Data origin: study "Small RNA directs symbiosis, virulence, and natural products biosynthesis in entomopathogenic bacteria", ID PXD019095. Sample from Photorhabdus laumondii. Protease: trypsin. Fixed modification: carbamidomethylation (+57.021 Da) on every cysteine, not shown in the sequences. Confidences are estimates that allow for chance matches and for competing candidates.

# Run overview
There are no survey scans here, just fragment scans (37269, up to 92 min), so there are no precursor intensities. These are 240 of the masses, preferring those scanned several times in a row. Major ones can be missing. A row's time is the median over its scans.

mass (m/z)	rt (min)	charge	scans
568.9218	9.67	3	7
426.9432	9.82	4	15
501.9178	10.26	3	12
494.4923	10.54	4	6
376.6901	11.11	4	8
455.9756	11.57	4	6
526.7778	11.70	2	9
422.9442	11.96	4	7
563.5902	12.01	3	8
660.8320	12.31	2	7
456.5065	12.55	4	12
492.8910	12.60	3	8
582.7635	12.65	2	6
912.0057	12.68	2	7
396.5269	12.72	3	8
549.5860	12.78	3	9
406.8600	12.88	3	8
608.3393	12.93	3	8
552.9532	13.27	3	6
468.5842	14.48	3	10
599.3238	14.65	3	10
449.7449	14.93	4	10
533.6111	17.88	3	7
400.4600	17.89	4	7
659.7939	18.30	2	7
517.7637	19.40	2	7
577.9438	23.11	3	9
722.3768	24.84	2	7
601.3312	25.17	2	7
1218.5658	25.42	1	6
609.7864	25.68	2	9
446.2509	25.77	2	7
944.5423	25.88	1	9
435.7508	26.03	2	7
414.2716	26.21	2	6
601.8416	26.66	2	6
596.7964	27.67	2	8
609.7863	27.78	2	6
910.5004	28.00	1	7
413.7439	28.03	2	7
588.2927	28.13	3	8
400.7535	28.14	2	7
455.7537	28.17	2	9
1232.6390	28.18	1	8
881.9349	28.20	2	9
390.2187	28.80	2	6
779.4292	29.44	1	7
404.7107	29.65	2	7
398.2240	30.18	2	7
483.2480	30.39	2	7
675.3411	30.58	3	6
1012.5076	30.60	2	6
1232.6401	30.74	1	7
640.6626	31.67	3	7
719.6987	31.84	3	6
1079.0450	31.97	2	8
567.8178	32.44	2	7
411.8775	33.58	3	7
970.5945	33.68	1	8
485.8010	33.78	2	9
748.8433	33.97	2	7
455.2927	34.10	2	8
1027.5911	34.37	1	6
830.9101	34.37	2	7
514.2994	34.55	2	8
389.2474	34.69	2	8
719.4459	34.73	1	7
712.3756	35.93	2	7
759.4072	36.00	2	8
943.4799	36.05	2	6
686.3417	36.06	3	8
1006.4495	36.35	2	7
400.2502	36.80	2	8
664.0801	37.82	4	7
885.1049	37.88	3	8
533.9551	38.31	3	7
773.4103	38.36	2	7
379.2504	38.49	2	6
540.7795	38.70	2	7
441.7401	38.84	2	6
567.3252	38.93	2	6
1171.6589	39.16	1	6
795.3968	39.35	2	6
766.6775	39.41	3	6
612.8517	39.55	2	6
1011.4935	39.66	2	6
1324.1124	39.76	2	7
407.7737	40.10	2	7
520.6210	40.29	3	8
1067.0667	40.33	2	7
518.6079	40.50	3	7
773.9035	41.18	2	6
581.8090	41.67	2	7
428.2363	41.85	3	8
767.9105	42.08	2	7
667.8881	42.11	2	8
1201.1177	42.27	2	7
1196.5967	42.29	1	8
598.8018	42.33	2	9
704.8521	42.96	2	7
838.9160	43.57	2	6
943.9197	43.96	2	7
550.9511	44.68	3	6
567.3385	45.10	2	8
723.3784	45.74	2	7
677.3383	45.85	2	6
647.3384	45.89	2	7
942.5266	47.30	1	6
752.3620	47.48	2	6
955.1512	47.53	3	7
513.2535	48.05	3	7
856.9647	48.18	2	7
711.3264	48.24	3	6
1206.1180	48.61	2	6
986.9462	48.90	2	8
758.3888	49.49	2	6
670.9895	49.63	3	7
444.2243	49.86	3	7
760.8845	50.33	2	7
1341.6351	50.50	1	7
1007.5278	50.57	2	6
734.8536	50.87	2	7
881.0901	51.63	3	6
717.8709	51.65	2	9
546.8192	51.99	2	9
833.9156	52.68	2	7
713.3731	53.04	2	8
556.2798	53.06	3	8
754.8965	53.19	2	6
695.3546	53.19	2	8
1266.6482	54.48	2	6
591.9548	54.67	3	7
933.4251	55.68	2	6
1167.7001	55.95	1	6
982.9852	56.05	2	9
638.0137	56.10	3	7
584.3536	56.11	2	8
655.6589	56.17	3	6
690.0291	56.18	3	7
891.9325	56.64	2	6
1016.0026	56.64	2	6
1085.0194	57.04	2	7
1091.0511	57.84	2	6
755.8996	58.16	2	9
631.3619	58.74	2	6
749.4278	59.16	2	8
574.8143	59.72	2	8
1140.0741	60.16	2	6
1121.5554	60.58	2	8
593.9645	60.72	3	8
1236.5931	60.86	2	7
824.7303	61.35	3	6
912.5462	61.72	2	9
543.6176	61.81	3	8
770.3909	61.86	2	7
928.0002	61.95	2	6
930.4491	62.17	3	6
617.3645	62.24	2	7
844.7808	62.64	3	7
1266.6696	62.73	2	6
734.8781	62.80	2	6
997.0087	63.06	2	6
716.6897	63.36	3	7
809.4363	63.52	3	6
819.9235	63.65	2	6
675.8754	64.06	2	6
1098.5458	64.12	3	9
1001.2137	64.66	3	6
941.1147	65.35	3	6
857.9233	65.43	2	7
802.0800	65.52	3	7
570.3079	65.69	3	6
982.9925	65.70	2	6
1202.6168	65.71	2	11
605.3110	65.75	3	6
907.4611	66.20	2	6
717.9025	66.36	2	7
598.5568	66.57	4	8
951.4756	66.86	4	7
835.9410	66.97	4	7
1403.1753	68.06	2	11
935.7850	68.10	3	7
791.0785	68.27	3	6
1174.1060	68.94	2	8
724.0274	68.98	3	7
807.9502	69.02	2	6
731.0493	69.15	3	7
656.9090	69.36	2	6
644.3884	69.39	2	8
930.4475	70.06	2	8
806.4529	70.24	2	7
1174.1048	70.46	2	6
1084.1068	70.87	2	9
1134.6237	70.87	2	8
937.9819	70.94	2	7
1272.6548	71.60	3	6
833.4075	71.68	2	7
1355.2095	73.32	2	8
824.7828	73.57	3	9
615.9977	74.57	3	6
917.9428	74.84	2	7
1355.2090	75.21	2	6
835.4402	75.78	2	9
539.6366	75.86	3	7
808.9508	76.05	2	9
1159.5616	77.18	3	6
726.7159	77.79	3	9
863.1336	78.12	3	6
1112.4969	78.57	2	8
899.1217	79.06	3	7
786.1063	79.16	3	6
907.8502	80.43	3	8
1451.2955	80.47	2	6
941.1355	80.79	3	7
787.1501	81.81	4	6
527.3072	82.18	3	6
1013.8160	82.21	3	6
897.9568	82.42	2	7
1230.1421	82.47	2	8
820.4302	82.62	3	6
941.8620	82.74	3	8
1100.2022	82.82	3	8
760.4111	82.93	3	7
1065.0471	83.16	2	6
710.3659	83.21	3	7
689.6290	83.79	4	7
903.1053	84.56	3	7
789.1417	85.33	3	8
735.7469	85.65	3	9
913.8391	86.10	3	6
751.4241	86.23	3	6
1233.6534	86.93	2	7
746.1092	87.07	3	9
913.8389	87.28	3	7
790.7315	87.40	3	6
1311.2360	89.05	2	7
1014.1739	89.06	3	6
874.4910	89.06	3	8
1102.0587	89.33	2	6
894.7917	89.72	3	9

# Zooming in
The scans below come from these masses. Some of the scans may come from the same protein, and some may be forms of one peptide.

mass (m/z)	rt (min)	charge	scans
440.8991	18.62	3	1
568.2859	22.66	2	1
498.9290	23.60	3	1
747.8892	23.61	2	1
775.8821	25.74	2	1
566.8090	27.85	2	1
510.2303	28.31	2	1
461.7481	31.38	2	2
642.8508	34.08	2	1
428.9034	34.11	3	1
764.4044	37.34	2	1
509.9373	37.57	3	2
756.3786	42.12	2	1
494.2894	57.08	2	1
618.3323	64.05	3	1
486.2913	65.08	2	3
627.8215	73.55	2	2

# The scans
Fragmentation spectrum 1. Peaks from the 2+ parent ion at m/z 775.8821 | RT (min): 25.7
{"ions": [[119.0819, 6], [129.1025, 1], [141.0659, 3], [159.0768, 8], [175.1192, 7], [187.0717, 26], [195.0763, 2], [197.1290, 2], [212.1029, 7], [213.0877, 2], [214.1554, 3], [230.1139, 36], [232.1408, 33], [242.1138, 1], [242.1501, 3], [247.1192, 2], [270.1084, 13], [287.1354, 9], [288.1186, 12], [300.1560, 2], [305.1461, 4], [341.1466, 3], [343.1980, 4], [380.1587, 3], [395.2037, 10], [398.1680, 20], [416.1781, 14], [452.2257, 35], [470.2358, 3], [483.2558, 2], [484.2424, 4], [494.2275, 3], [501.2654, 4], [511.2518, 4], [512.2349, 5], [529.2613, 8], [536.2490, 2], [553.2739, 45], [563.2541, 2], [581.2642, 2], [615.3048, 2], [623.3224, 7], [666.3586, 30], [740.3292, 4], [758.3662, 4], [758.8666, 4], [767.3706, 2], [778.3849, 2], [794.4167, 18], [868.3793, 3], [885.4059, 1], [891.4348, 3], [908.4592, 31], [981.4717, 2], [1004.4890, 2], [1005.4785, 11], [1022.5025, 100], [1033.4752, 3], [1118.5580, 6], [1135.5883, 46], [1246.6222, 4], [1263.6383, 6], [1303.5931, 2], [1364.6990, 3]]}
Interpreted peaks:
- a2, 159.0768
- y1, 175.1192
- b2, 187.0717
- int(TQ-18), 212.1029
- int(QI-28), 214.1554
- int(TQ), 230.1139
- y2, 232.1408
- int(QI), 242.1501
- b3-18, 270.1084
- b3, 288.1186
- int(TQI), 343.1980
- y3, 395.2037
- b4-18, 398.1680
- b4, 416.1781
- y4, 452.2257
- int(QINN), 470.2358
- a5, 501.2654
- b5-18, 511.2518
- b5-17, 512.2349
- b5, 529.2613
- y5-17, 536.2490
- y5, 553.2739
- y11-18^2, 623.3224
- y6, 666.3586
- b7-17, 740.3292
- prec-17^2, 767.3706
- y7, 794.4167
- b8-17, 868.3793
- b8, 885.4059
- y8-17, 891.4348
- y8, 908.4592
- b9-17, 981.4717
- y9-18, 1004.4890
- y9-17, 1005.4785
- y9, 1022.5025
- y10-17, 1118.5580
- y10, 1135.5883
- y11-17, 1246.6222
- y11, 1263.6383
- y12, 1364.6990
Call: GETQINNQLTGYGR
Confidence: confident
Protein: Porin (GPY51_00340, A0A6L9JDS0)

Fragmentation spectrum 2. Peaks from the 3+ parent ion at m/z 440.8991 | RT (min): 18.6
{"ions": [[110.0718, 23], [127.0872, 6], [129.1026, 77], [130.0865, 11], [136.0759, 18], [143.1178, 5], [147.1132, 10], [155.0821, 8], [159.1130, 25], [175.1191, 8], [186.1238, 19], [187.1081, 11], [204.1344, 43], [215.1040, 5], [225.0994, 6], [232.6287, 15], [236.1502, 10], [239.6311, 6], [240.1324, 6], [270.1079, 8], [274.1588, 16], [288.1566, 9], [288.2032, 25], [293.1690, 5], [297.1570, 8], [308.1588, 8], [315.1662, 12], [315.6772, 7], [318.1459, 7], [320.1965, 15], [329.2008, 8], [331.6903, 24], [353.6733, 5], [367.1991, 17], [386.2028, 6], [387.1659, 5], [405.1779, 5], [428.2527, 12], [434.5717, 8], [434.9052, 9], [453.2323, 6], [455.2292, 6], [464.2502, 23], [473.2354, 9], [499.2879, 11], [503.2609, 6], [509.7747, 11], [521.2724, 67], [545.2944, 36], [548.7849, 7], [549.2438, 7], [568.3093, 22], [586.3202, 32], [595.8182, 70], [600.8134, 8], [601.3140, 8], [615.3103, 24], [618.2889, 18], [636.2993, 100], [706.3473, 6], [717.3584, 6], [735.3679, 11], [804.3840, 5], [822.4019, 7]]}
Interpreted peaks:
- int(GP-28), 127.0872
- y1-18, 129.1026
- y1-17, 130.0865
- Imm-Y, 136.0759
- y1, 147.1132
- int(GP), 155.0821
- b2, 186.1238
- y2-17, 187.1081
- y2, 204.1344
- int(VD), 215.1040
- y4^2, 232.6287
- int(DGP), 270.1079
- b3-18, 297.1570
- b3, 315.1662
- int(GPY), 318.1459
- y3, 367.1991
- b4, 428.2527
- y4, 464.2502
- b5, 499.2879
- y5, 521.2724
- b6-18, 568.3093
- b6, 586.3202
- y6-18, 618.2889
- y6, 636.2993
- y7-18, 717.3584
- y7, 735.3679
- y8-18, 804.3840
- y8, 822.4019
Call: GKEIASVDGPYGK
Confidence: confident
Protein: Glutathionylspermidine synthase pre-ATP-grasp-like domain-containing protein (GPY51_09720, A0A6L9JIZ0)

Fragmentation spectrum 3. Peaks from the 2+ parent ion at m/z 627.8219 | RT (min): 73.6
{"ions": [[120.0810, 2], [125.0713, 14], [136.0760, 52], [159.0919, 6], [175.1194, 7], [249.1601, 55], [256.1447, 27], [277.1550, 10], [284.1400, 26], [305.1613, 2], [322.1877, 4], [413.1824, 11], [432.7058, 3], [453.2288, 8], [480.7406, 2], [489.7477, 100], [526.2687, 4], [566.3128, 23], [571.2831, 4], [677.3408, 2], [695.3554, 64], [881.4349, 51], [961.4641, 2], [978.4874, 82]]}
Interpreted peaks:
- Imm-F, 120.0810
- Imm-Y, 136.0760
- Imm-W, 159.0919
- y1, 175.1194
- a2, 249.1601
- int(PW-28), 256.1447
- b2, 277.1550
- int(PW), 284.1400
- y2-17, 305.1613
- y2, 322.1877
- int(PWE), 413.1824
- y6-17^2, 432.7058
- y3, 453.2288
- y7-18^2, 480.7406
- y7^2, 489.7477
- int(PWEL), 526.2687
- y4, 566.3128
- y8^2, 571.2831
- y5-18, 677.3408
- y5, 695.3554
- y6, 881.4349
- y7-17, 961.4641
- y7, 978.4874
Call: LYPWELMFR
Confidence: confident
Protein: Glutathionylspermidine synthase pre-ATP-grasp-like domain-containing protein (GPY51_09720, A0A6L9JIZ0)

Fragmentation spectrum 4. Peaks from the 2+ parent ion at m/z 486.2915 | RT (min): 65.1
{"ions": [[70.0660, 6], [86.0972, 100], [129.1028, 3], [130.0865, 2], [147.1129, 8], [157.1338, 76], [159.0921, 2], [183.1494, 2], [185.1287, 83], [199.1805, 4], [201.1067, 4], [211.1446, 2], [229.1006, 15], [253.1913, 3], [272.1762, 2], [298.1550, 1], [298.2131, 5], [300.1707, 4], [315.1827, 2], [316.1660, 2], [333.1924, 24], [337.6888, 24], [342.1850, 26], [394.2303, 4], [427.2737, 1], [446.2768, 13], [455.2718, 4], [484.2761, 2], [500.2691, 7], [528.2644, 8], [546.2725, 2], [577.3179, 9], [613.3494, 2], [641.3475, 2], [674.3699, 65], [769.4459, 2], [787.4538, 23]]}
Interpreted peaks:
- Imm-P, 70.0660
- Imm-L/I, 86.0972
- y1-18, 129.1028
- y1-17, 130.0865
- y1, 147.1129
- a2, 157.1338
- Imm-W, 159.0921
- int(LP-28), 183.1494
- b2, 185.1287
- int(PM-28), 201.1067
- int(LP), 211.1446
- int(PM), 229.1006
- int(LW-28), 272.1762
- b3, 298.2131
- int(LW), 300.1707
- y2-18, 315.1827
- y2-17, 316.1660
- y2, 333.1924
- y5^2, 337.6888
- int(LPM), 342.1850
- y6^2, 394.2303
- y3, 446.2768
- int(LLPM), 455.2718
- int(PMLW), 528.2644
- y4, 577.3179
- y5, 674.3699
- y6, 787.4538
Call: ALLPMLWK
Confidence: confident
Protein: Glutathionylspermidine synthase pre-ATP-grasp-like domain-containing protein (GPY51_09720, A0A6L9JIZ0)

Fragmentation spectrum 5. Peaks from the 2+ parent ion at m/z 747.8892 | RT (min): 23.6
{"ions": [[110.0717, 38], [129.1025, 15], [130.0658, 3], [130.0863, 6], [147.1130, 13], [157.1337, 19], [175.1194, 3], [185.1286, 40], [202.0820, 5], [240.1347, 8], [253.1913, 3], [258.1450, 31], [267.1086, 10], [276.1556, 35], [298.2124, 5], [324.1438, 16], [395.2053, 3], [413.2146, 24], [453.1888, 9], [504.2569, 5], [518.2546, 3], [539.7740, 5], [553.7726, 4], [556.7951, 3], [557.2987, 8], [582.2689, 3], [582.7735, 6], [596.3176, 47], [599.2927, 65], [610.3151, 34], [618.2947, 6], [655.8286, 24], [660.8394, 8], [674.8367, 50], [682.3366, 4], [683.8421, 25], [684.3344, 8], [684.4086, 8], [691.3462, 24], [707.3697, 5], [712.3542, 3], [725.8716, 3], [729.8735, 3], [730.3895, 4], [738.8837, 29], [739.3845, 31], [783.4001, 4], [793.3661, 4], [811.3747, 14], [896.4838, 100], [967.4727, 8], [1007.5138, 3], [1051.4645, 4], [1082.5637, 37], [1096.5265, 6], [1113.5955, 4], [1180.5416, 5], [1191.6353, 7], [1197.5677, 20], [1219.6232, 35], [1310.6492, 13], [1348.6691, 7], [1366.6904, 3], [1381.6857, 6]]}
Interpreted peaks:
- Imm-H, 110.0717
- y1-18, 129.1025
- y1-17, 130.0863
- y1, 147.1130
- a2, 157.1337
- b2, 185.1286
- y2-18, 258.1450
- int(HE), 267.1086
- y2, 276.1556
- b3, 298.2124
- int(WH), 324.1438
- y3-18, 395.2053
- y3, 413.2146
- int(WHE), 453.1888
- y4-17, 582.2689
- y4, 599.2927
- b10^2, 610.3151
- y10^2, 655.8286
- b11^2, 674.8367
- y11-18^2, 682.3366
- b6, 684.4086
- y11^2, 691.3462
- prec-18^2, 738.8837
- prec-18^2 iso1, 739.3845
- y6-18, 793.3661
- y6, 811.3747
- b8, 896.4838
- y7, 967.4727
- b9, 1082.5637
- y8, 1096.5265
- y9-17, 1180.5416
- a10, 1191.6353
- y9, 1197.5677
- b10, 1219.6232
- y10, 1310.6492
- b11, 1348.6691
- y11, 1381.6857
Call: IAITERPDWHEK
Confidence: confident
Protein: Glutathionylspermidine synthase pre-ATP-grasp-like domain-containing protein (GPY51_09720, A0A6L9JIZ0)

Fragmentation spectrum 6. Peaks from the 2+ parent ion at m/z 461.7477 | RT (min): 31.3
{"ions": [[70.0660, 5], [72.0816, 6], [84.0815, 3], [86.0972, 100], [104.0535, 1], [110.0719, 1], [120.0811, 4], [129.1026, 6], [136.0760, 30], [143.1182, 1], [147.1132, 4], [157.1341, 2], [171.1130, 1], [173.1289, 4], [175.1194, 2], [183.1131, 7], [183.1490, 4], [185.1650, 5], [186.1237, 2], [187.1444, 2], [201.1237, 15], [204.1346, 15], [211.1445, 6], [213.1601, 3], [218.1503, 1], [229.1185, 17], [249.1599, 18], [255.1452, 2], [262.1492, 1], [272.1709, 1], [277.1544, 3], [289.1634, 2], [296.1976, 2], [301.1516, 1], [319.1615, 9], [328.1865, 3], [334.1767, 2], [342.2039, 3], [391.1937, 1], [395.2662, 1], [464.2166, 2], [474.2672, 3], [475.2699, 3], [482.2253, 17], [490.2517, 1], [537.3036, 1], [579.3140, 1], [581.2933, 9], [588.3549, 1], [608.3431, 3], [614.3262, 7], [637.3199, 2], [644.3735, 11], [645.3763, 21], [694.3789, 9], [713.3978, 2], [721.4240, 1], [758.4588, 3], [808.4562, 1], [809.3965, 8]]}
Interpreted peaks:
- Imm-V, 72.0816
- Imm-K-17, 84.0815
- Imm-L/I, 86.0972
- y1-18, 129.1026
- Imm-Y, 136.0760
- y1, 147.1132
- int(LV-28), 185.1650
- y2-18, 186.1237
- a2, 201.1237
- y2, 204.1346
- int(LV), 213.1601
- b2, 229.1185
- y3-18, 301.1516
- y3, 319.1615
- int(DLV), 328.1865
- b3, 342.2039
- y4-18, 464.2166
- y4, 482.2253
- y5, 581.2933
- y6, 694.3789
Call: LDLVYDGK
Confidence: confident
Protein: Glutathionylspermidine synthase pre-ATP-grasp-like domain-containing protein (GPY51_09720, A0A6L9JIZ0)
Likely interfering peptide: LSIAYGVAK (2+, m/z 461.27): y2 218.1503, y5 537.3036, y6 608.3431, y7 721.4240, y8 808.4562

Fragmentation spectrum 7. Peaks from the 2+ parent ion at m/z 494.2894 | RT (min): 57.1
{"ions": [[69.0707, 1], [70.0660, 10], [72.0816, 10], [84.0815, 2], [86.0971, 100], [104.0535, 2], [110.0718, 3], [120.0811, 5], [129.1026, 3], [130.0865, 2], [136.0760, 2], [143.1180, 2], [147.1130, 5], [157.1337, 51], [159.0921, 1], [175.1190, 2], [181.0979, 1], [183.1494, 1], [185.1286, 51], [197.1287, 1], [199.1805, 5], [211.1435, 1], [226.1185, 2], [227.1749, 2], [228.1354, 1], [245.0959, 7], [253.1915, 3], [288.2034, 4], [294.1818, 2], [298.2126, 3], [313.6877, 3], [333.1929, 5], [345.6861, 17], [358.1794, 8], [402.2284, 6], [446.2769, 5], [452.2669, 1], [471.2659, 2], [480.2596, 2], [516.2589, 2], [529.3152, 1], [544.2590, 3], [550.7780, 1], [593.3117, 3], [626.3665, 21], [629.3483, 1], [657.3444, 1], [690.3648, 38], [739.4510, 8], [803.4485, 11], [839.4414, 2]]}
Against scan 4, the neutral mass is about 16.00 Da heavier. Shared peaks include that scan's b2, b3, y1, y2 and y3. Moved by the same mass, divided by the ion's charge: that scan's y4 to 593.3117, y5 to 690.3648, y5^2 to 345.6861, y6 to 803.4485, y6^2 to 402.2284.
Interpreted peaks:
- Imm-P, 70.0660
- Imm-K-17, 84.0815
- Imm-L/I, 86.0971
- Imm-M, 104.0535
- y1-18, 129.1026
- y1-17, 130.0865
- y1, 147.1130
- a2, 157.1337
- Imm-W, 159.0921
- int(LP-28), 183.1494
- b2, 185.1286
- int(LL-28), 199.1805
- int(LP), 211.1435
- int(LL), 227.1749
- int(PM(+15.99)), 245.0959
- b3, 298.2126
- y5-64^2, 313.6877
- y2, 333.1929
- y5^2, 345.6861
- int(LPM(+15.99)), 358.1794
- y6^2, 402.2284
- y3, 446.2769
- int(LLPM(+15.99)), 471.2659
- y4-64, 529.3152
- int(PM(+15.99)LW), 544.2590
- y4, 593.3117
- y5-64, 626.3665
- y5, 690.3648
- y6-64, 739.4510
- y6, 803.4485
Call: ALLPM(+15.99)LWK
Confidence: confident
Protein: Glutathionylspermidine synthase pre-ATP-grasp-like domain-containing protein (GPY51_09720, A0A6L9JIZ0)

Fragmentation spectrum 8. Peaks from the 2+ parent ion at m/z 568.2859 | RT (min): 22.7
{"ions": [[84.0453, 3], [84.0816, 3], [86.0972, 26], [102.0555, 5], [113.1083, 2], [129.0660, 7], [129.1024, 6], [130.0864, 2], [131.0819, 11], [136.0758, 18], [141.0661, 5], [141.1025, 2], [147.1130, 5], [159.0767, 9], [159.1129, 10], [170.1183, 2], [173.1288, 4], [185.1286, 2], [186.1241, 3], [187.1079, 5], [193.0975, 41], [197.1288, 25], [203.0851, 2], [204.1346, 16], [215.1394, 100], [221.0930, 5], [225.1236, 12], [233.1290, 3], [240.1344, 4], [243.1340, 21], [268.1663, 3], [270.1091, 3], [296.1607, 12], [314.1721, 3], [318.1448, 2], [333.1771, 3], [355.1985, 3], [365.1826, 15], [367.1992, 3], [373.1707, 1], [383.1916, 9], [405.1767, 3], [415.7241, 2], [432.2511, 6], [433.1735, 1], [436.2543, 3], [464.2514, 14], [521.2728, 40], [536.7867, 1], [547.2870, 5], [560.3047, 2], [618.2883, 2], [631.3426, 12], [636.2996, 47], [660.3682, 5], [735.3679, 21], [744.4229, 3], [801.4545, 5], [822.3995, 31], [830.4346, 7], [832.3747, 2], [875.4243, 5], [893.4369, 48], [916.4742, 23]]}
Compared with scan 2, this peptide measures about 185.12 Da lighter. The peaks in common include that scan's y1, y2, y3, y4, y5, y6, y7 and y8. Moved by the same mass: that scan's b4 to 243.1340 (b2 here), b5 to 314.1721 (b3 here).
Interpreted peaks:
- Imm-E-18, 84.0453
- Imm-K-17, 84.0816
- Imm-L/I, 86.0972
- a1, 102.0555
- y1-18, 129.1024
- y1-17, 130.0864
- int(AS-28), 131.0819
- Imm-Y, 136.0758
- int(AS-18), 141.0661
- y1, 147.1130
- int(AS), 159.0767
- int(IA), 185.1286
- y2-18, 186.1241
- y2-17, 187.1079
- int(YG-28), 193.0975
- y2, 204.1346
- a2, 215.1394
- int(YG), 221.0930
- b2-18, 225.1236
- b2, 243.1340
- int(DGP), 270.1091
- b3-18, 296.1607
- b3, 314.1721
- int(GPY), 318.1448
- y3, 367.1992
- int(ASVD), 373.1707
- b4-18, 383.1916
- int(DGPY), 433.1735
- y4, 464.2514
- y5, 521.2728
- y6-18, 618.2883
- y6, 636.2996
- y7, 735.3679
- y8, 822.3995
- y9-18, 875.4243
- y9, 893.4369
Call: EIASVDGPYGK
Confidence: confident
Protein: Glutathionylspermidine synthase pre-ATP-grasp-like domain-containing protein (GPY51_09720, A0A6L9JIZ0)

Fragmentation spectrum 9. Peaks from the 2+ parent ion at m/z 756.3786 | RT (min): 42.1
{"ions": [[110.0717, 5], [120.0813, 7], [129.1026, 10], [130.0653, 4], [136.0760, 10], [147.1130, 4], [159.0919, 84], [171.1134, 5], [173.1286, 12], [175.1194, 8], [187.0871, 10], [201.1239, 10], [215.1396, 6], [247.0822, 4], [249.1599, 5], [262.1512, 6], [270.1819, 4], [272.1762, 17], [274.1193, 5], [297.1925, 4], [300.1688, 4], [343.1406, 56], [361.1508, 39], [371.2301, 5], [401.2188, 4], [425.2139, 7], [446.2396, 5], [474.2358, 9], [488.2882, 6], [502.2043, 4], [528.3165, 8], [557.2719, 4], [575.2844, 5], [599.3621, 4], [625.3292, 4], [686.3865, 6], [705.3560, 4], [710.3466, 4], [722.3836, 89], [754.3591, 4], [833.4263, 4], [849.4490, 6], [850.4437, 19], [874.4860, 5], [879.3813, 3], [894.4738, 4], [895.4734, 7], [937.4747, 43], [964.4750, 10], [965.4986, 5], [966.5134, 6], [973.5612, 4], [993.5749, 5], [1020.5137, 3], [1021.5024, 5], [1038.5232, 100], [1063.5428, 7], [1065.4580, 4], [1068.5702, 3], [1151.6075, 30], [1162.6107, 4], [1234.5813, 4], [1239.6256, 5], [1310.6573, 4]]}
Interpreted peaks:
- Imm-Y, 136.0760
- Imm-W, 159.0919
- int(SL-28), 173.1286
- y1, 175.1194
- int(SL), 201.1239
- int(IT), 215.1396
- y2, 262.1512
- int(WI-28), 272.1762
- int(SW), 274.1193
- int(WI), 300.1688
- b3-18, 343.1406
- b3, 361.1508
- int(WIT), 401.2188
- y3, 425.2139
- a4, 446.2396
- b4, 474.2358
- b5-18, 557.2719
- b5, 575.2844
- y5, 625.3292
- y6-17, 705.3560
- y6, 722.3836
- y7, 850.4437
- y8, 937.4747
- y9-18, 1020.5137
- y9-17, 1021.5024
- y9, 1038.5232
- y10, 1151.6075
Call: SSWITSQPSLYSR
Confidence: confident
Protein: Glutathionylspermidine synthase pre-ATP-grasp-like domain-containing protein (GPY51_09720, A0A6L9JIZ0)
Likely interfering peptide: LGVTPAKPQTIVVDYSAPNVAK (3+, m/z 756.76): y1 147.1130, b2 171.1134, b3 270.1819, b4 371.2301, y5 528.3165, y7 686.3865, y8 849.4490, y9 964.4750, b10 993.5749, y10 1063.5428, y11 1162.6107

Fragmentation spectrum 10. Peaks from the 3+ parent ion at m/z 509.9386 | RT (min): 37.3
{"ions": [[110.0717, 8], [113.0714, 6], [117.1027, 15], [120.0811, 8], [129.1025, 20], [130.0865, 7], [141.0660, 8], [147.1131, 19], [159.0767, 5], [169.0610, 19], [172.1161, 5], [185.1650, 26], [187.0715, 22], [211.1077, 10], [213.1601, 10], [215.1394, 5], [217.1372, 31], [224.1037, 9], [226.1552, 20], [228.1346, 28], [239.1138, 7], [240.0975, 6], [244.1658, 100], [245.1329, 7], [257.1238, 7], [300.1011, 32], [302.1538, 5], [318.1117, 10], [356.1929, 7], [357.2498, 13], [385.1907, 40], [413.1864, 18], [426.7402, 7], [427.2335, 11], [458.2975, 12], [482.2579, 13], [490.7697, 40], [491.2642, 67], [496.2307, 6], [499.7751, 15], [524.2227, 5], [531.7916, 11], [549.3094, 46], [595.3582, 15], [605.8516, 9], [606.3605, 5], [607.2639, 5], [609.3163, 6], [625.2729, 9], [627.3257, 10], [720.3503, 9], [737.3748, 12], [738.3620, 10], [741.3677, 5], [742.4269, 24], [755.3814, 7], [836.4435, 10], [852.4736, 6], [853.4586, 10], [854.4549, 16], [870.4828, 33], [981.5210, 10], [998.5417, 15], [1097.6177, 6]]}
Interpreted peaks:
- Imm-H, 110.0717
- Imm-F, 120.0811
- y1-18, 129.1025
- y1-17, 130.0865
- y1, 147.1131
- a2, 159.0767
- b2-18, 169.0610
- int(IV-28), 185.1650
- b2, 187.0715
- int(IV), 213.1601
- int(TL), 215.1394
- int(MI-28), 217.1372
- y2-18, 226.1552
- int(VQ), 228.1346
- int(HT), 239.1138
- y2, 244.1658
- int(MI), 245.1329
- int(QQ), 257.1238
- b3-18, 300.1011
- int(GMI), 302.1538
- b3, 318.1117
- int(VQQ), 356.1929
- y3, 357.2498
- b4-18, 413.1864
- y7-18^2, 426.7402
- y7-17^2, 427.2335
- y4, 458.2975
- y8-18^2, 490.7697
- y8-17^2, 491.2642
- y8^2, 499.7751
- y9^2, 549.3094
- y5, 595.3582
- y10^2, 605.8516
- y10^2 iso1, 606.3605
- y6, 742.4269
- y7-18, 852.4736
- y7-17, 853.4586
- y7, 870.4828
- y8-17, 981.5210
- y8, 998.5417
- y9, 1097.6177
Call: EGMIVQQFHTLPK
Confidence: confident
Protein: Glutathionylspermidine synthase pre-ATP-grasp-like domain-containing protein (GPY51_09720, A0A6L9JIZ0)

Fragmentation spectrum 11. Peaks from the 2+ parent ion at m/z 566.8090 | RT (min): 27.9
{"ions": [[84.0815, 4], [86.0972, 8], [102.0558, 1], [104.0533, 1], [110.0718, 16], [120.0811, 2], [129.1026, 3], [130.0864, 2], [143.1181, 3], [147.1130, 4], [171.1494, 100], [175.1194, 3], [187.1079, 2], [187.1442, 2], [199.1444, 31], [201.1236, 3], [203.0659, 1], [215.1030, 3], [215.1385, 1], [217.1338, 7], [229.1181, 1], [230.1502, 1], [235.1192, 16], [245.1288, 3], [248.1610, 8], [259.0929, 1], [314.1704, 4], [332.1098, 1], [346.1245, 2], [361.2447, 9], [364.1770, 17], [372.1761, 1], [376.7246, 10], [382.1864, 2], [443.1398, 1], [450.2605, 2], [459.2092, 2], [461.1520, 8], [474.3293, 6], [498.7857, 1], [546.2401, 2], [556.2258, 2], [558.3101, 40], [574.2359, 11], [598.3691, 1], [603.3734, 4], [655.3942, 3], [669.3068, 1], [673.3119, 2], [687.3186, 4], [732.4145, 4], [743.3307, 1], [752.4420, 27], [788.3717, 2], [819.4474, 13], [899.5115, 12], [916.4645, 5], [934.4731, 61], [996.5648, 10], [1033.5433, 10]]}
Interpreted peaks:
- Imm-K-17, 84.0815
- Imm-L/I, 86.0972
- Imm-E, 102.0558
- y1-18, 129.1026
- y1-17, 130.0864
- y1, 147.1130
- a2, 171.1494
- int(VD-28), 187.1079
- int(LT-28), 187.1442
- b2, 199.1444
- int(DS), 203.0659
- int(VD), 215.1030
- int(LT), 215.1385
- y2-18, 230.1502
- y2, 248.1610
- int(EE), 259.0929
- b3, 314.1704
- int(DSE), 332.1098
- int(SEE), 346.1245
- y3, 361.2447
- int(EEL), 372.1761
- int(SEEL), 459.2092
- int(DSEE), 461.1520
- y4, 474.3293
- y5, 603.3734
- y6, 732.4145
- y7, 819.4474
- y8-18, 916.4645
- y8, 934.4731
- y9, 1033.5433
Call: VVDSEELLTK
Confidence: confident
Protein: Glutathionylspermidine synthase pre-ATP-grasp-like domain-containing protein (GPY51_09720, A0A6L9JIZ0)
Likely interfering peptide: HPFPGPGLGVR (2+, m/z 567.32): y1 175.1194, b2 235.1192, b3 382.1864, y6 598.3691, y7 655.3942, y8 752.4420, y9 899.5115, y10 996.5648

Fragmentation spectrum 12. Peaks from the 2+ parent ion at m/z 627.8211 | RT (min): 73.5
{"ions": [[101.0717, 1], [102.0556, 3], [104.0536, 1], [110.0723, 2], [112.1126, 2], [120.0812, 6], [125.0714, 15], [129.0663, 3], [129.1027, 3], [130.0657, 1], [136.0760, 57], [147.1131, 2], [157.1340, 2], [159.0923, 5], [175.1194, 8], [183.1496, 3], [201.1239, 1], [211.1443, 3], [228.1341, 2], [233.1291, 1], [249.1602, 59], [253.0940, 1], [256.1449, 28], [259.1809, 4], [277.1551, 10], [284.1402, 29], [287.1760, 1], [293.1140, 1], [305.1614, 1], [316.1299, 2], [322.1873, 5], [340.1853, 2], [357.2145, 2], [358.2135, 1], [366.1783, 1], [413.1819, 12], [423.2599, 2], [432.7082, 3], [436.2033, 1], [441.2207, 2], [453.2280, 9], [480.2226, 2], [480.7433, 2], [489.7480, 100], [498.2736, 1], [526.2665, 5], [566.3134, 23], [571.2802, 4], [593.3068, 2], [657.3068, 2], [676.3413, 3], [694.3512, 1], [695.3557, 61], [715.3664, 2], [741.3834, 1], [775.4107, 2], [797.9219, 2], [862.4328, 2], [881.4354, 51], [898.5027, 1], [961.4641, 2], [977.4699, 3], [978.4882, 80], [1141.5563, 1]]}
Same precursor as scan 3 and at about the same time. Recurring here: scan 3's y2, y3, y4, y5, y6, y7, y7^2 and y8^2.
Interpreted peaks:
- Imm-E, 102.0556
- Imm-M, 104.0536
- Imm-F, 120.0812
- Imm-Y, 136.0760
- Imm-W, 159.0923
- y1, 175.1194
- a2, 249.1602
- int(PW-28), 256.1449
- b2, 277.1551
- int(PW), 284.1402
- y2-17, 305.1614
- int(WE), 316.1299
- y2, 322.1873
- int(PWE), 413.1819
- y6-17^2, 432.7082
- y3-17, 436.2033
- y6^2, 441.2207
- y3, 453.2280
- y7-18^2, 480.7433
- y7^2, 489.7480
- int(PWEL), 526.2665
- y4, 566.3134
- y8^2, 571.2802
- int(PWELM), 657.3068
- y5, 695.3557
- y6, 881.4354
- y7-17, 961.4641
- y7, 978.4882
- y8, 1141.5563
Call: LYPWELMFR
Confidence: confident
Protein: Glutathionylspermidine synthase pre-ATP-grasp-like domain-containing protein (GPY51_09720, A0A6L9JIZ0)

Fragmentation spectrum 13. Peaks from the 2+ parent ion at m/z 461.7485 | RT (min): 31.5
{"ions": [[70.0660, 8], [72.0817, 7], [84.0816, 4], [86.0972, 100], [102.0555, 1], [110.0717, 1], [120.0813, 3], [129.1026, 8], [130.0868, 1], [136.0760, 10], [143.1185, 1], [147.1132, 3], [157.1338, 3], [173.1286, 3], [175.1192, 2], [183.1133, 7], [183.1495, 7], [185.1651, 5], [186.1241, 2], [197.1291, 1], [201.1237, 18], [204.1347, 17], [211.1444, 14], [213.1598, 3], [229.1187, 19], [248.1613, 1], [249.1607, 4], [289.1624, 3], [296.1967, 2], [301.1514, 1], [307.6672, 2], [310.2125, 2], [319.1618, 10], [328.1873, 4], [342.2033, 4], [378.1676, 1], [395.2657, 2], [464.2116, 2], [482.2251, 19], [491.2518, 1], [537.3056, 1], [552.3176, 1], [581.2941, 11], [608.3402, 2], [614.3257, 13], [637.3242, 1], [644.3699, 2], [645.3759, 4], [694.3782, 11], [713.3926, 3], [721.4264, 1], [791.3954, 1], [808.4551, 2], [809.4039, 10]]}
Same precursor as scan 6 and at about the same time. Recurring here: scan 6's b2, b3, y1, y2, y3, y4, y5 and y6.
Interpreted peaks:
- Imm-V, 72.0817
- Imm-K-17, 84.0816
- Imm-L/I, 86.0972
- y1-18, 129.1026
- y1-17, 130.0868
- Imm-Y, 136.0760
- y1, 147.1132
- int(LV-28), 185.1651
- y2-18, 186.1241
- a2, 201.1237
- y2, 204.1347
- int(LV), 213.1598
- b2, 229.1187
- y3-18, 301.1514
- y3, 319.1618
- int(DLV), 328.1873
- b3, 342.2033
- int(VYD), 378.1676
- y4-18, 464.2116
- y4, 482.2251
- int(DLVY), 491.2518
- y5, 581.2941
- y6, 694.3782
- y7-18, 791.3954
- y7, 809.4039
Call: LDLVYDGK
Confidence: confident
Protein: Glutathionylspermidine synthase pre-ATP-grasp-like domain-containing protein (GPY51_09720, A0A6L9JIZ0)
Likely interfering peptide: LSIAYGVAK (2+, m/z 461.27): y5 537.3056, y6 608.3402, y7 721.4264, y8 808.4551

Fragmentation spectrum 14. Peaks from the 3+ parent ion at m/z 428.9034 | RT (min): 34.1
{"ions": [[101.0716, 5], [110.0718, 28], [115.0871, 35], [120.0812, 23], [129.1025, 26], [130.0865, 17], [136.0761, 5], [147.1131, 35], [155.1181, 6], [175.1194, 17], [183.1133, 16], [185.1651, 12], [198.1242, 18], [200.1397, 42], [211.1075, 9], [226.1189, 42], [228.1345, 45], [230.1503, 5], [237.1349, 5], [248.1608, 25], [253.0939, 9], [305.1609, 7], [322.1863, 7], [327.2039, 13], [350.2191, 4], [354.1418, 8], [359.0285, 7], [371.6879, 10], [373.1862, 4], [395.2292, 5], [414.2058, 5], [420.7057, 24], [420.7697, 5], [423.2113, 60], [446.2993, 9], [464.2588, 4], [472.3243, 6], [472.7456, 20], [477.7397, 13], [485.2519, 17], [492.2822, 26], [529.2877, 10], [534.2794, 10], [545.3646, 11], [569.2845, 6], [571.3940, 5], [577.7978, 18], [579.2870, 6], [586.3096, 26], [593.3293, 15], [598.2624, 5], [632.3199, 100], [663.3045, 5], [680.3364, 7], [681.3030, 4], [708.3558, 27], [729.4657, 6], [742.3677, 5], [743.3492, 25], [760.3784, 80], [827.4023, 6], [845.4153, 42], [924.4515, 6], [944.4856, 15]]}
Interpreted peaks:
- Imm-H, 110.0718
- Imm-F, 120.0812
- y1-18, 129.1025
- y1-17, 130.0865
- y1, 147.1131
- a2, 200.1397
- b2-17, 211.1075
- b2, 228.1345
- y2-18, 230.1503
- int(VH), 237.1349
- y2, 248.1608
- int(HD), 253.0939
- int(NLV), 327.2039
- int(LVH), 350.2191
- int(HDT), 354.1418
- y3, 395.2292
- y7-18^2, 414.2058
- y7^2, 423.2113
- int(NLVH), 464.2588
- y8^2, 472.7456
- y4, 492.2822
- y9^2, 529.2877
- y10-17^2, 577.7978
- y10^2, 586.3096
- y5, 593.3293
- y6, 708.3558
- y7-18, 827.4023
- y7, 845.4153
- y8, 944.4856
Call: INLVHDTPFTK
Confidence: confident
Protein: Porin (GPY51_00340, A0A6L9JDS0)

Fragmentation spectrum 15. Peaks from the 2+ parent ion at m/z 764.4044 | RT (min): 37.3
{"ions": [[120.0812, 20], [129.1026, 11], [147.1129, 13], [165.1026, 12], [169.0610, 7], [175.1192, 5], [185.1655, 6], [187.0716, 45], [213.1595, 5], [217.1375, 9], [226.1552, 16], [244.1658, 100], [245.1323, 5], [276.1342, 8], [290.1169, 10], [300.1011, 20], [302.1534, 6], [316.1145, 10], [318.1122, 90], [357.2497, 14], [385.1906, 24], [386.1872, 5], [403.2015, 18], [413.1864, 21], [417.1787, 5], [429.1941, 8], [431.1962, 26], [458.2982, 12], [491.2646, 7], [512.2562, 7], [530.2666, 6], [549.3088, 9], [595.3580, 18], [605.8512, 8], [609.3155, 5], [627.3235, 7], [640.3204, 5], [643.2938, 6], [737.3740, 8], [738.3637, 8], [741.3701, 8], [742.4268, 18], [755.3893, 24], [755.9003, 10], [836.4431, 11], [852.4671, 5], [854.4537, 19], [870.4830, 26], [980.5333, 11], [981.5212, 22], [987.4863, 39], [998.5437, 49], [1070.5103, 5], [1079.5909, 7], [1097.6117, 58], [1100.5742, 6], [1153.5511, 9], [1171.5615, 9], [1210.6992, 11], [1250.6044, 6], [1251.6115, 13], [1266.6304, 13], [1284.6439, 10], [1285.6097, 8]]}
Same neutral mass as scan 10, at another charge and at about the same time. The peaks in common include scan 10's y4, y5, y6, y7, y8, y9, y9^2 and y10^2.
Interpreted peaks:
- Imm-F, 120.0812
- y1-18, 129.1026
- y1, 147.1129
- b2-18, 169.0610
- int(IV-28), 185.1655
- b2, 187.0716
- int(IV), 213.1595
- int(MI-28), 217.1375
- y2-18, 226.1552
- y2, 244.1658
- int(MI), 245.1323
- int(QF), 276.1342
- a3, 290.1169
- b3-18, 300.1011
- int(GMI), 302.1534
- b3, 318.1122
- y3, 357.2497
- int(FHT), 386.1872
- a4, 403.2015
- b4-18, 413.1864
- b4, 431.1962
- y4, 458.2982
- y8-17^2, 491.2646
- b5-18, 512.2562
- b5, 530.2666
- y9^2, 549.3088
- y5, 595.3580
- y10^2, 605.8512
- y6, 742.4268
- y7-18, 852.4671
- y7, 870.4830
- y8-18, 980.5333
- y8-17, 981.5212
- y8, 998.5437
- b9, 1070.5103
- y9, 1097.6117
- b10-18, 1153.5511
- b10, 1171.5615
- y10, 1210.6992
- b11-18, 1266.6304
- b11, 1284.6439
Call: EGMIVQQFHTLPK
Confidence: confident
Protein: Glutathionylspermidine synthase pre-ATP-grasp-like domain-containing protein (GPY51_09720, A0A6L9JIZ0)

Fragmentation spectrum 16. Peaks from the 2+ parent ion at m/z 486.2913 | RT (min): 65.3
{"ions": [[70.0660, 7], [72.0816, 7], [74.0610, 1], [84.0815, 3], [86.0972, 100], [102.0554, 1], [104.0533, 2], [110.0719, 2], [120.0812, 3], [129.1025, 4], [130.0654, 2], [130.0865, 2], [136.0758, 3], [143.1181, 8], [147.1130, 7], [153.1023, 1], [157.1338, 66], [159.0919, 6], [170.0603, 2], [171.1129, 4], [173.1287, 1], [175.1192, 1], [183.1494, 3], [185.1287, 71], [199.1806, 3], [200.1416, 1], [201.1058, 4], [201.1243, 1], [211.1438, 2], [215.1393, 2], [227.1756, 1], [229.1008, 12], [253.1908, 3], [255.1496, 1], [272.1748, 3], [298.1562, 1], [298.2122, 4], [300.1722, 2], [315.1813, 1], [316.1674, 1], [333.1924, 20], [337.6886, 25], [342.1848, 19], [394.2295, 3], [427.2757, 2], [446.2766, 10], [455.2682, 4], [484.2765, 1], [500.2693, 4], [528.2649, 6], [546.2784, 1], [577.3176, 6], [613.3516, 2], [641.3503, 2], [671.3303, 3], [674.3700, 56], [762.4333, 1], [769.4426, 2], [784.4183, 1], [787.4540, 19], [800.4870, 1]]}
The same precursor as scan 4 and at about the same time. Shared peaks include scan 4's y1, y2, y3, y4, y5, y5^2, y6 and y6^2.
Interpreted peaks:
- Imm-P, 70.0660
- Imm-K-17, 84.0815
- Imm-L/I, 86.0972
- Imm-M, 104.0533
- y1-18, 129.1025
- y1-17, 130.0865
- y1, 147.1130
- a2, 157.1338
- Imm-W, 159.0919
- int(LP-28), 183.1494
- b2, 185.1287
- int(LL-28), 199.1806
- int(PM-28), 201.1058
- int(LP), 211.1438
- int(LL), 227.1756
- int(PM), 229.1008
- int(LW-28), 272.1748
- b3, 298.2122
- int(LW), 300.1722
- y2-18, 315.1813
- y2-17, 316.1674
- y2, 333.1924
- y5^2, 337.6886
- int(LPM), 342.1848
- y6^2, 394.2295
- y3, 446.2766
- int(LLPM), 455.2682
- int(PMLW), 528.2649
- y4, 577.3176
- y5, 674.3700
- y6, 787.4540
Call: ALLPMLWK
Confidence: confident
Protein: Glutathionylspermidine synthase pre-ATP-grasp-like domain-containing protein (GPY51_09720, A0A6L9JIZ0)

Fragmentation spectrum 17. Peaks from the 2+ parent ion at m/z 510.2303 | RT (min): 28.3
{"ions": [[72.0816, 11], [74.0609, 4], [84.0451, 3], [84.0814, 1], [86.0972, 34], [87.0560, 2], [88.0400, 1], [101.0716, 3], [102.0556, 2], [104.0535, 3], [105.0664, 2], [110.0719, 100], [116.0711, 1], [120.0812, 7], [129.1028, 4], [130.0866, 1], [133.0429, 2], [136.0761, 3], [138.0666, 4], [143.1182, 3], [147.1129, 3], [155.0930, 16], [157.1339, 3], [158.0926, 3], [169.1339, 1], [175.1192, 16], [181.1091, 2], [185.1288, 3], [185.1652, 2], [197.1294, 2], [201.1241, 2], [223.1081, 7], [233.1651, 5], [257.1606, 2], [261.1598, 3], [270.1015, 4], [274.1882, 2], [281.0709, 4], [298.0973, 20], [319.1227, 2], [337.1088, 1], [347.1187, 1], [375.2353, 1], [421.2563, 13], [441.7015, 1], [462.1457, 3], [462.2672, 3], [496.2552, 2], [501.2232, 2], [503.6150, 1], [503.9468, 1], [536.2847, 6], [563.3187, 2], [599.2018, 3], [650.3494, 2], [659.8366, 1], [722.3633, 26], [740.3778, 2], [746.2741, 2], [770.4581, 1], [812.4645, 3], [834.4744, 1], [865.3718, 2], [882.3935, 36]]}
Interpreted peaks:
- Imm-V, 72.0816
- Imm-D, 88.0400
- Imm-H, 110.0719
- Imm-F, 120.0812
- Imm-C(cam), 133.0429
- y1-17, 158.0926
- y1, 175.1192
- y2-17, 257.1606
- a2, 270.1015
- y2, 274.1882
- b2, 298.0973
- int(CW-28), 319.1227
- int(CW), 347.1187
- y3, 421.2563
- y6^2, 441.7015
- int(CWD), 462.1457
- prec-18^2, 501.2232
- y4, 536.2847
- b4, 599.2018
- y5, 722.3633
- b5, 746.2741
- y6-17, 865.3718
- y6, 882.3935
Call: HCWDFVR
Confidence: confident
Protein: Glutathionylspermidine synthase pre-ATP-grasp-like domain-containing protein (GPY51_09720, A0A6L9JIZ0)

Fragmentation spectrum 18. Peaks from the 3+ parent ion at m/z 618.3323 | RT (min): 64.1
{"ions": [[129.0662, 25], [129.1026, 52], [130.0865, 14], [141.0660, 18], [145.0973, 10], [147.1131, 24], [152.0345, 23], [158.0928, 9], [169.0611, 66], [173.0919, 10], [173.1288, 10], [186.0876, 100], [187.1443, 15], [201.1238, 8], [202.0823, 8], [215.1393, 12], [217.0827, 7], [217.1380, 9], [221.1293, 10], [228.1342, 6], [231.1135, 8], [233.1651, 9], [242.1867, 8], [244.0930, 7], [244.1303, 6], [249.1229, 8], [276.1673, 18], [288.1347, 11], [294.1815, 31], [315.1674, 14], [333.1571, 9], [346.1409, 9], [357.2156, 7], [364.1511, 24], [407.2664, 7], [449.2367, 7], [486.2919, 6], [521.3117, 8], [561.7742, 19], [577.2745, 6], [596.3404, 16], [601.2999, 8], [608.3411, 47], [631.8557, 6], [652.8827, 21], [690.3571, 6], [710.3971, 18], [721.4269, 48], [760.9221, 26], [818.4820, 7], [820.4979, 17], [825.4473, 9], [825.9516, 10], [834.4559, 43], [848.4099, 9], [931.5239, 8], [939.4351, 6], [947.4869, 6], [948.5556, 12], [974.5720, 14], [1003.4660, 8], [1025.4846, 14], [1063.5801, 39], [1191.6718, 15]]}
Interpreted peaks:
- y1-18, 129.1026
- y1-17, 130.0865
- y1, 147.1131
- a2, 158.0928
- b2-17, 169.0611
- int(IS-28), 173.1288
- b2, 186.0876
- int(IS), 201.1238
- int(SN), 202.0823
- int(TD), 217.0827
- int(FT-28), 221.1293
- int(QV), 228.1342
- int(FT-18), 231.1135
- int(LK), 242.1867
- int(DQ), 244.0930
- int(KD), 244.1303
- int(FT), 249.1229
- y2-18, 276.1673
- y2, 294.1815
- int(ISN), 315.1674
- b3, 333.1571
- int(FTD-18), 346.1409
- int(DLK), 357.2156
- int(FTD), 364.1511
- y3, 407.2664
- y4, 521.3117
- y10^2, 596.3404
- y5, 608.3411
- y11^2, 652.8827
- y12^2, 710.3971
- y6, 721.4269
- y13^2, 760.9221
- y7, 820.4979
- y14-18^2, 825.4473
- y14-18^2 iso1, 825.9516
- y14^2, 834.4559
- y8-17, 931.5239
- y8, 948.5556
- y9, 1063.5801
- y10, 1191.6718
Call: GQFTDLKDQVISNLFK
Confidence: confident
Protein: Glutathionylspermidine synthase pre-ATP-grasp-like domain-containing protein (GPY51_09720, A0A6L9JIZ0)

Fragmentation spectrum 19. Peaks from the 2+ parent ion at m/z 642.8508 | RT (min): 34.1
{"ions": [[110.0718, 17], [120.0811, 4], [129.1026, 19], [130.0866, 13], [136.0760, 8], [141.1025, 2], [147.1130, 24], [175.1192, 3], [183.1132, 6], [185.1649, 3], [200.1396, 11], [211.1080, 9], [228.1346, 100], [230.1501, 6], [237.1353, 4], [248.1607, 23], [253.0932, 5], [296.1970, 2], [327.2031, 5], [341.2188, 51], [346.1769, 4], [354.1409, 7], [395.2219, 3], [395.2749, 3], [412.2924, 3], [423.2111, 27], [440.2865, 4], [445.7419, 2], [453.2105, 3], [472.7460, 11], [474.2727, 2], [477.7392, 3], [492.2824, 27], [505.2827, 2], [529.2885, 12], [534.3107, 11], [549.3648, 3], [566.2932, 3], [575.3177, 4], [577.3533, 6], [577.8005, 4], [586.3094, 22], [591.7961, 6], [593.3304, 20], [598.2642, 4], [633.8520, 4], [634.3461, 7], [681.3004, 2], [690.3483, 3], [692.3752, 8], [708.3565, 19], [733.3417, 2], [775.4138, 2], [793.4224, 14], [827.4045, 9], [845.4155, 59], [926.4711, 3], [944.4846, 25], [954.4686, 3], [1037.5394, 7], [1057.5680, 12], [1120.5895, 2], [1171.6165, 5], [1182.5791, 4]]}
Same neutral mass as scan 14, in a different charge state and at about the same time. The peaks in common include that scan's y5, y6, y7, y7^2, y8, y8^2, y9^2 and y10^2.
Interpreted peaks:
- Imm-H, 110.0718
- Imm-F, 120.0811
- y1-18, 129.1026
- y1-17, 130.0866
- y1, 147.1130
- a2, 200.1396
- b2-17, 211.1080
- b2, 228.1346
- y2-18, 230.1501
- int(VH), 237.1353
- y2, 248.1607
- int(HD), 253.0932
- int(NLV), 327.2031
- b3, 341.2188
- int(TPF), 346.1769
- int(HDT), 354.1409
- a4, 412.2924
- y7^2, 423.2111
- b4, 440.2865
- b8^2, 445.7419
- int(VHDT), 453.2105
- y8^2, 472.7460
- y4-18, 474.2727
- y4, 492.2824
- y9^2, 529.2885
- y5-18, 575.3177
- y10-17^2, 577.8005
- y10^2, 586.3094
- y5, 593.3304
- prec-18^2, 633.8520
- y6-18, 690.3483
- b6, 692.3752
- y6, 708.3565
- b7-18, 775.4138
- b7, 793.4224
- y7-18, 827.4045
- y7, 845.4155
- y8-18, 926.4711
- y8, 944.4846
- b9, 1037.5394
- y9, 1057.5680
- b10-18, 1120.5895
- y10, 1171.6165
Call: INLVHDTPFTK
Confidence: confident
Protein: Porin (GPY51_00340, A0A6L9JDS0)

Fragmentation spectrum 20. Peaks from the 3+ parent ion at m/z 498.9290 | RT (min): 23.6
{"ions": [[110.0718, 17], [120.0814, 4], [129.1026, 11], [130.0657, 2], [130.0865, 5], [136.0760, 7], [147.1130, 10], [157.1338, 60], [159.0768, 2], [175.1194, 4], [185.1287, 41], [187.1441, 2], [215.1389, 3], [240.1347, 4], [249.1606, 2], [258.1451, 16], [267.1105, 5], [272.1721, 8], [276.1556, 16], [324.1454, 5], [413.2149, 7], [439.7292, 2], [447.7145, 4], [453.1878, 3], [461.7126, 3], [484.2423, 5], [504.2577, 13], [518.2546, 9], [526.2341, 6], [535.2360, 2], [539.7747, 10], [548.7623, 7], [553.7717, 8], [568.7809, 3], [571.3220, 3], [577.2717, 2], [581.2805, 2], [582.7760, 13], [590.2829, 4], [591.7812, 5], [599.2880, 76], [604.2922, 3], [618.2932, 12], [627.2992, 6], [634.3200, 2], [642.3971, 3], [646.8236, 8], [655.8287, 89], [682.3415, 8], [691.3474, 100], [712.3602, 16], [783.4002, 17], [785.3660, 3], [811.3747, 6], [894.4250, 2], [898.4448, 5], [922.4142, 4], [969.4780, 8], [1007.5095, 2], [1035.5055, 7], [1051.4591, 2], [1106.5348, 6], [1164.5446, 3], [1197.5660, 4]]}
The same neutral mass as scan 5, at another charge and at about the same time. Recurring here: scan 5's y1, y2, y3, y4, y6, y9, y10^2 and y11^2.
Interpreted peaks:
- Imm-H, 110.0718
- y1-18, 129.1026
- y2-17^2, 130.0657
- y1-17, 130.0865
- y1, 147.1130
- a2, 157.1338
- b2, 185.1287
- int(IT-28), 187.1441
- int(IT), 215.1389
- y2-18, 258.1451
- int(HE), 267.1105
- y2, 276.1556
- int(WH), 324.1454
- y3, 413.2149
- int(WHE), 453.1878
- y7^2, 484.2423
- y8^2, 548.7623
- y4-18, 581.2805
- y9-18^2, 590.2829
- y4, 599.2880
- y10-18^2, 646.8236
- y10^2, 655.8287
- y11-18^2, 682.3415
- y11^2, 691.3474
- y6, 811.3747
- y9, 1197.5660
Call: IAITERPDWHEK
Confidence: confident
Protein: Glutathionylspermidine synthase pre-ATP-grasp-like domain-containing protein (GPY51_09720, A0A6L9JIZ0)

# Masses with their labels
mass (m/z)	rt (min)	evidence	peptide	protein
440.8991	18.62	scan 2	GKEIASVDGPYGK	Glutathionylspermidine synthase pre-ATP-grasp-like domain-containing protein (A0A6L9JIZ0)
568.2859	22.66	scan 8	EIASVDGPYGK	Glutathionylspermidine synthase pre-ATP-grasp-like domain-containing protein (A0A6L9JIZ0)
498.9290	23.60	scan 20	IAITERPDWHEK	Glutathionylspermidine synthase pre-ATP-grasp-like domain-containing protein (A0A6L9JIZ0)
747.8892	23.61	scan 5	IAITERPDWHEK	Glutathionylspermidine synthase pre-ATP-grasp-like domain-containing protein (A0A6L9JIZ0)
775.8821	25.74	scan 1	GETQINNQLTGYGR	Porin (A0A6L9JDS0)
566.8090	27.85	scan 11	VVDSEELLTK	Glutathionylspermidine synthase pre-ATP-grasp-like domain-containing protein (A0A6L9JIZ0)
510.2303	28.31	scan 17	HCWDFVR	Glutathionylspermidine synthase pre-ATP-grasp-like domain-containing protein (A0A6L9JIZ0)
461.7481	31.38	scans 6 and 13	LDLVYDGK	Glutathionylspermidine synthase pre-ATP-grasp-like domain-containing protein (A0A6L9JIZ0)
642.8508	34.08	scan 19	INLVHDTPFTK	Porin (A0A6L9JDS0)
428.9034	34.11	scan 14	INLVHDTPFTK	Porin (A0A6L9JDS0)
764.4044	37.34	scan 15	EGMIVQQFHTLPK	Glutathionylspermidine synthase pre-ATP-grasp-like domain-containing protein (A0A6L9JIZ0)
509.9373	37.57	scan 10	EGMIVQQFHTLPK	Glutathionylspermidine synthase pre-ATP-grasp-like domain-containing protein (A0A6L9JIZ0)
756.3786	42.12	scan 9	SSWITSQPSLYSR	Glutathionylspermidine synthase pre-ATP-grasp-like domain-containing protein (A0A6L9JIZ0)
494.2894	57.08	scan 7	ALLPM(+15.99)LWK	Glutathionylspermidine synthase pre-ATP-grasp-like domain-containing protein (A0A6L9JIZ0)
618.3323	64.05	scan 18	GQFTDLKDQVISNLFK	Glutathionylspermidine synthase pre-ATP-grasp-like domain-containing protein (A0A6L9JIZ0)
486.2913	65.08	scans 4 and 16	ALLPMLWK	Glutathionylspermidine synthase pre-ATP-grasp-like domain-containing protein (A0A6L9JIZ0)
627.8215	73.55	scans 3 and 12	LYPWELMFR	Glutathionylspermidine synthase pre-ATP-grasp-like domain-containing protein (A0A6L9JIZ0)

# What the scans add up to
- Scans 1, 14 and 19: 2 peptides of Porin (GPY51_00340, A0A6L9JDS0). These scans cover residues 72-85 and 353-363 of its 381 residues.
- Scans 2, 3, 4, 5, 6, 7, 8, 9, 10, 11, 12, 13, 15, 16, 17, 18 and 20: 11 peptides of Glutathionylspermidine synthase pre-ATP-grasp-like domain-containing protein (GPY51_09720, A0A6L9JIZ0). These scans cover residues 4-15, 66-75, 81-108, 217-241, 268-275 and 318-343 of its 386 residues.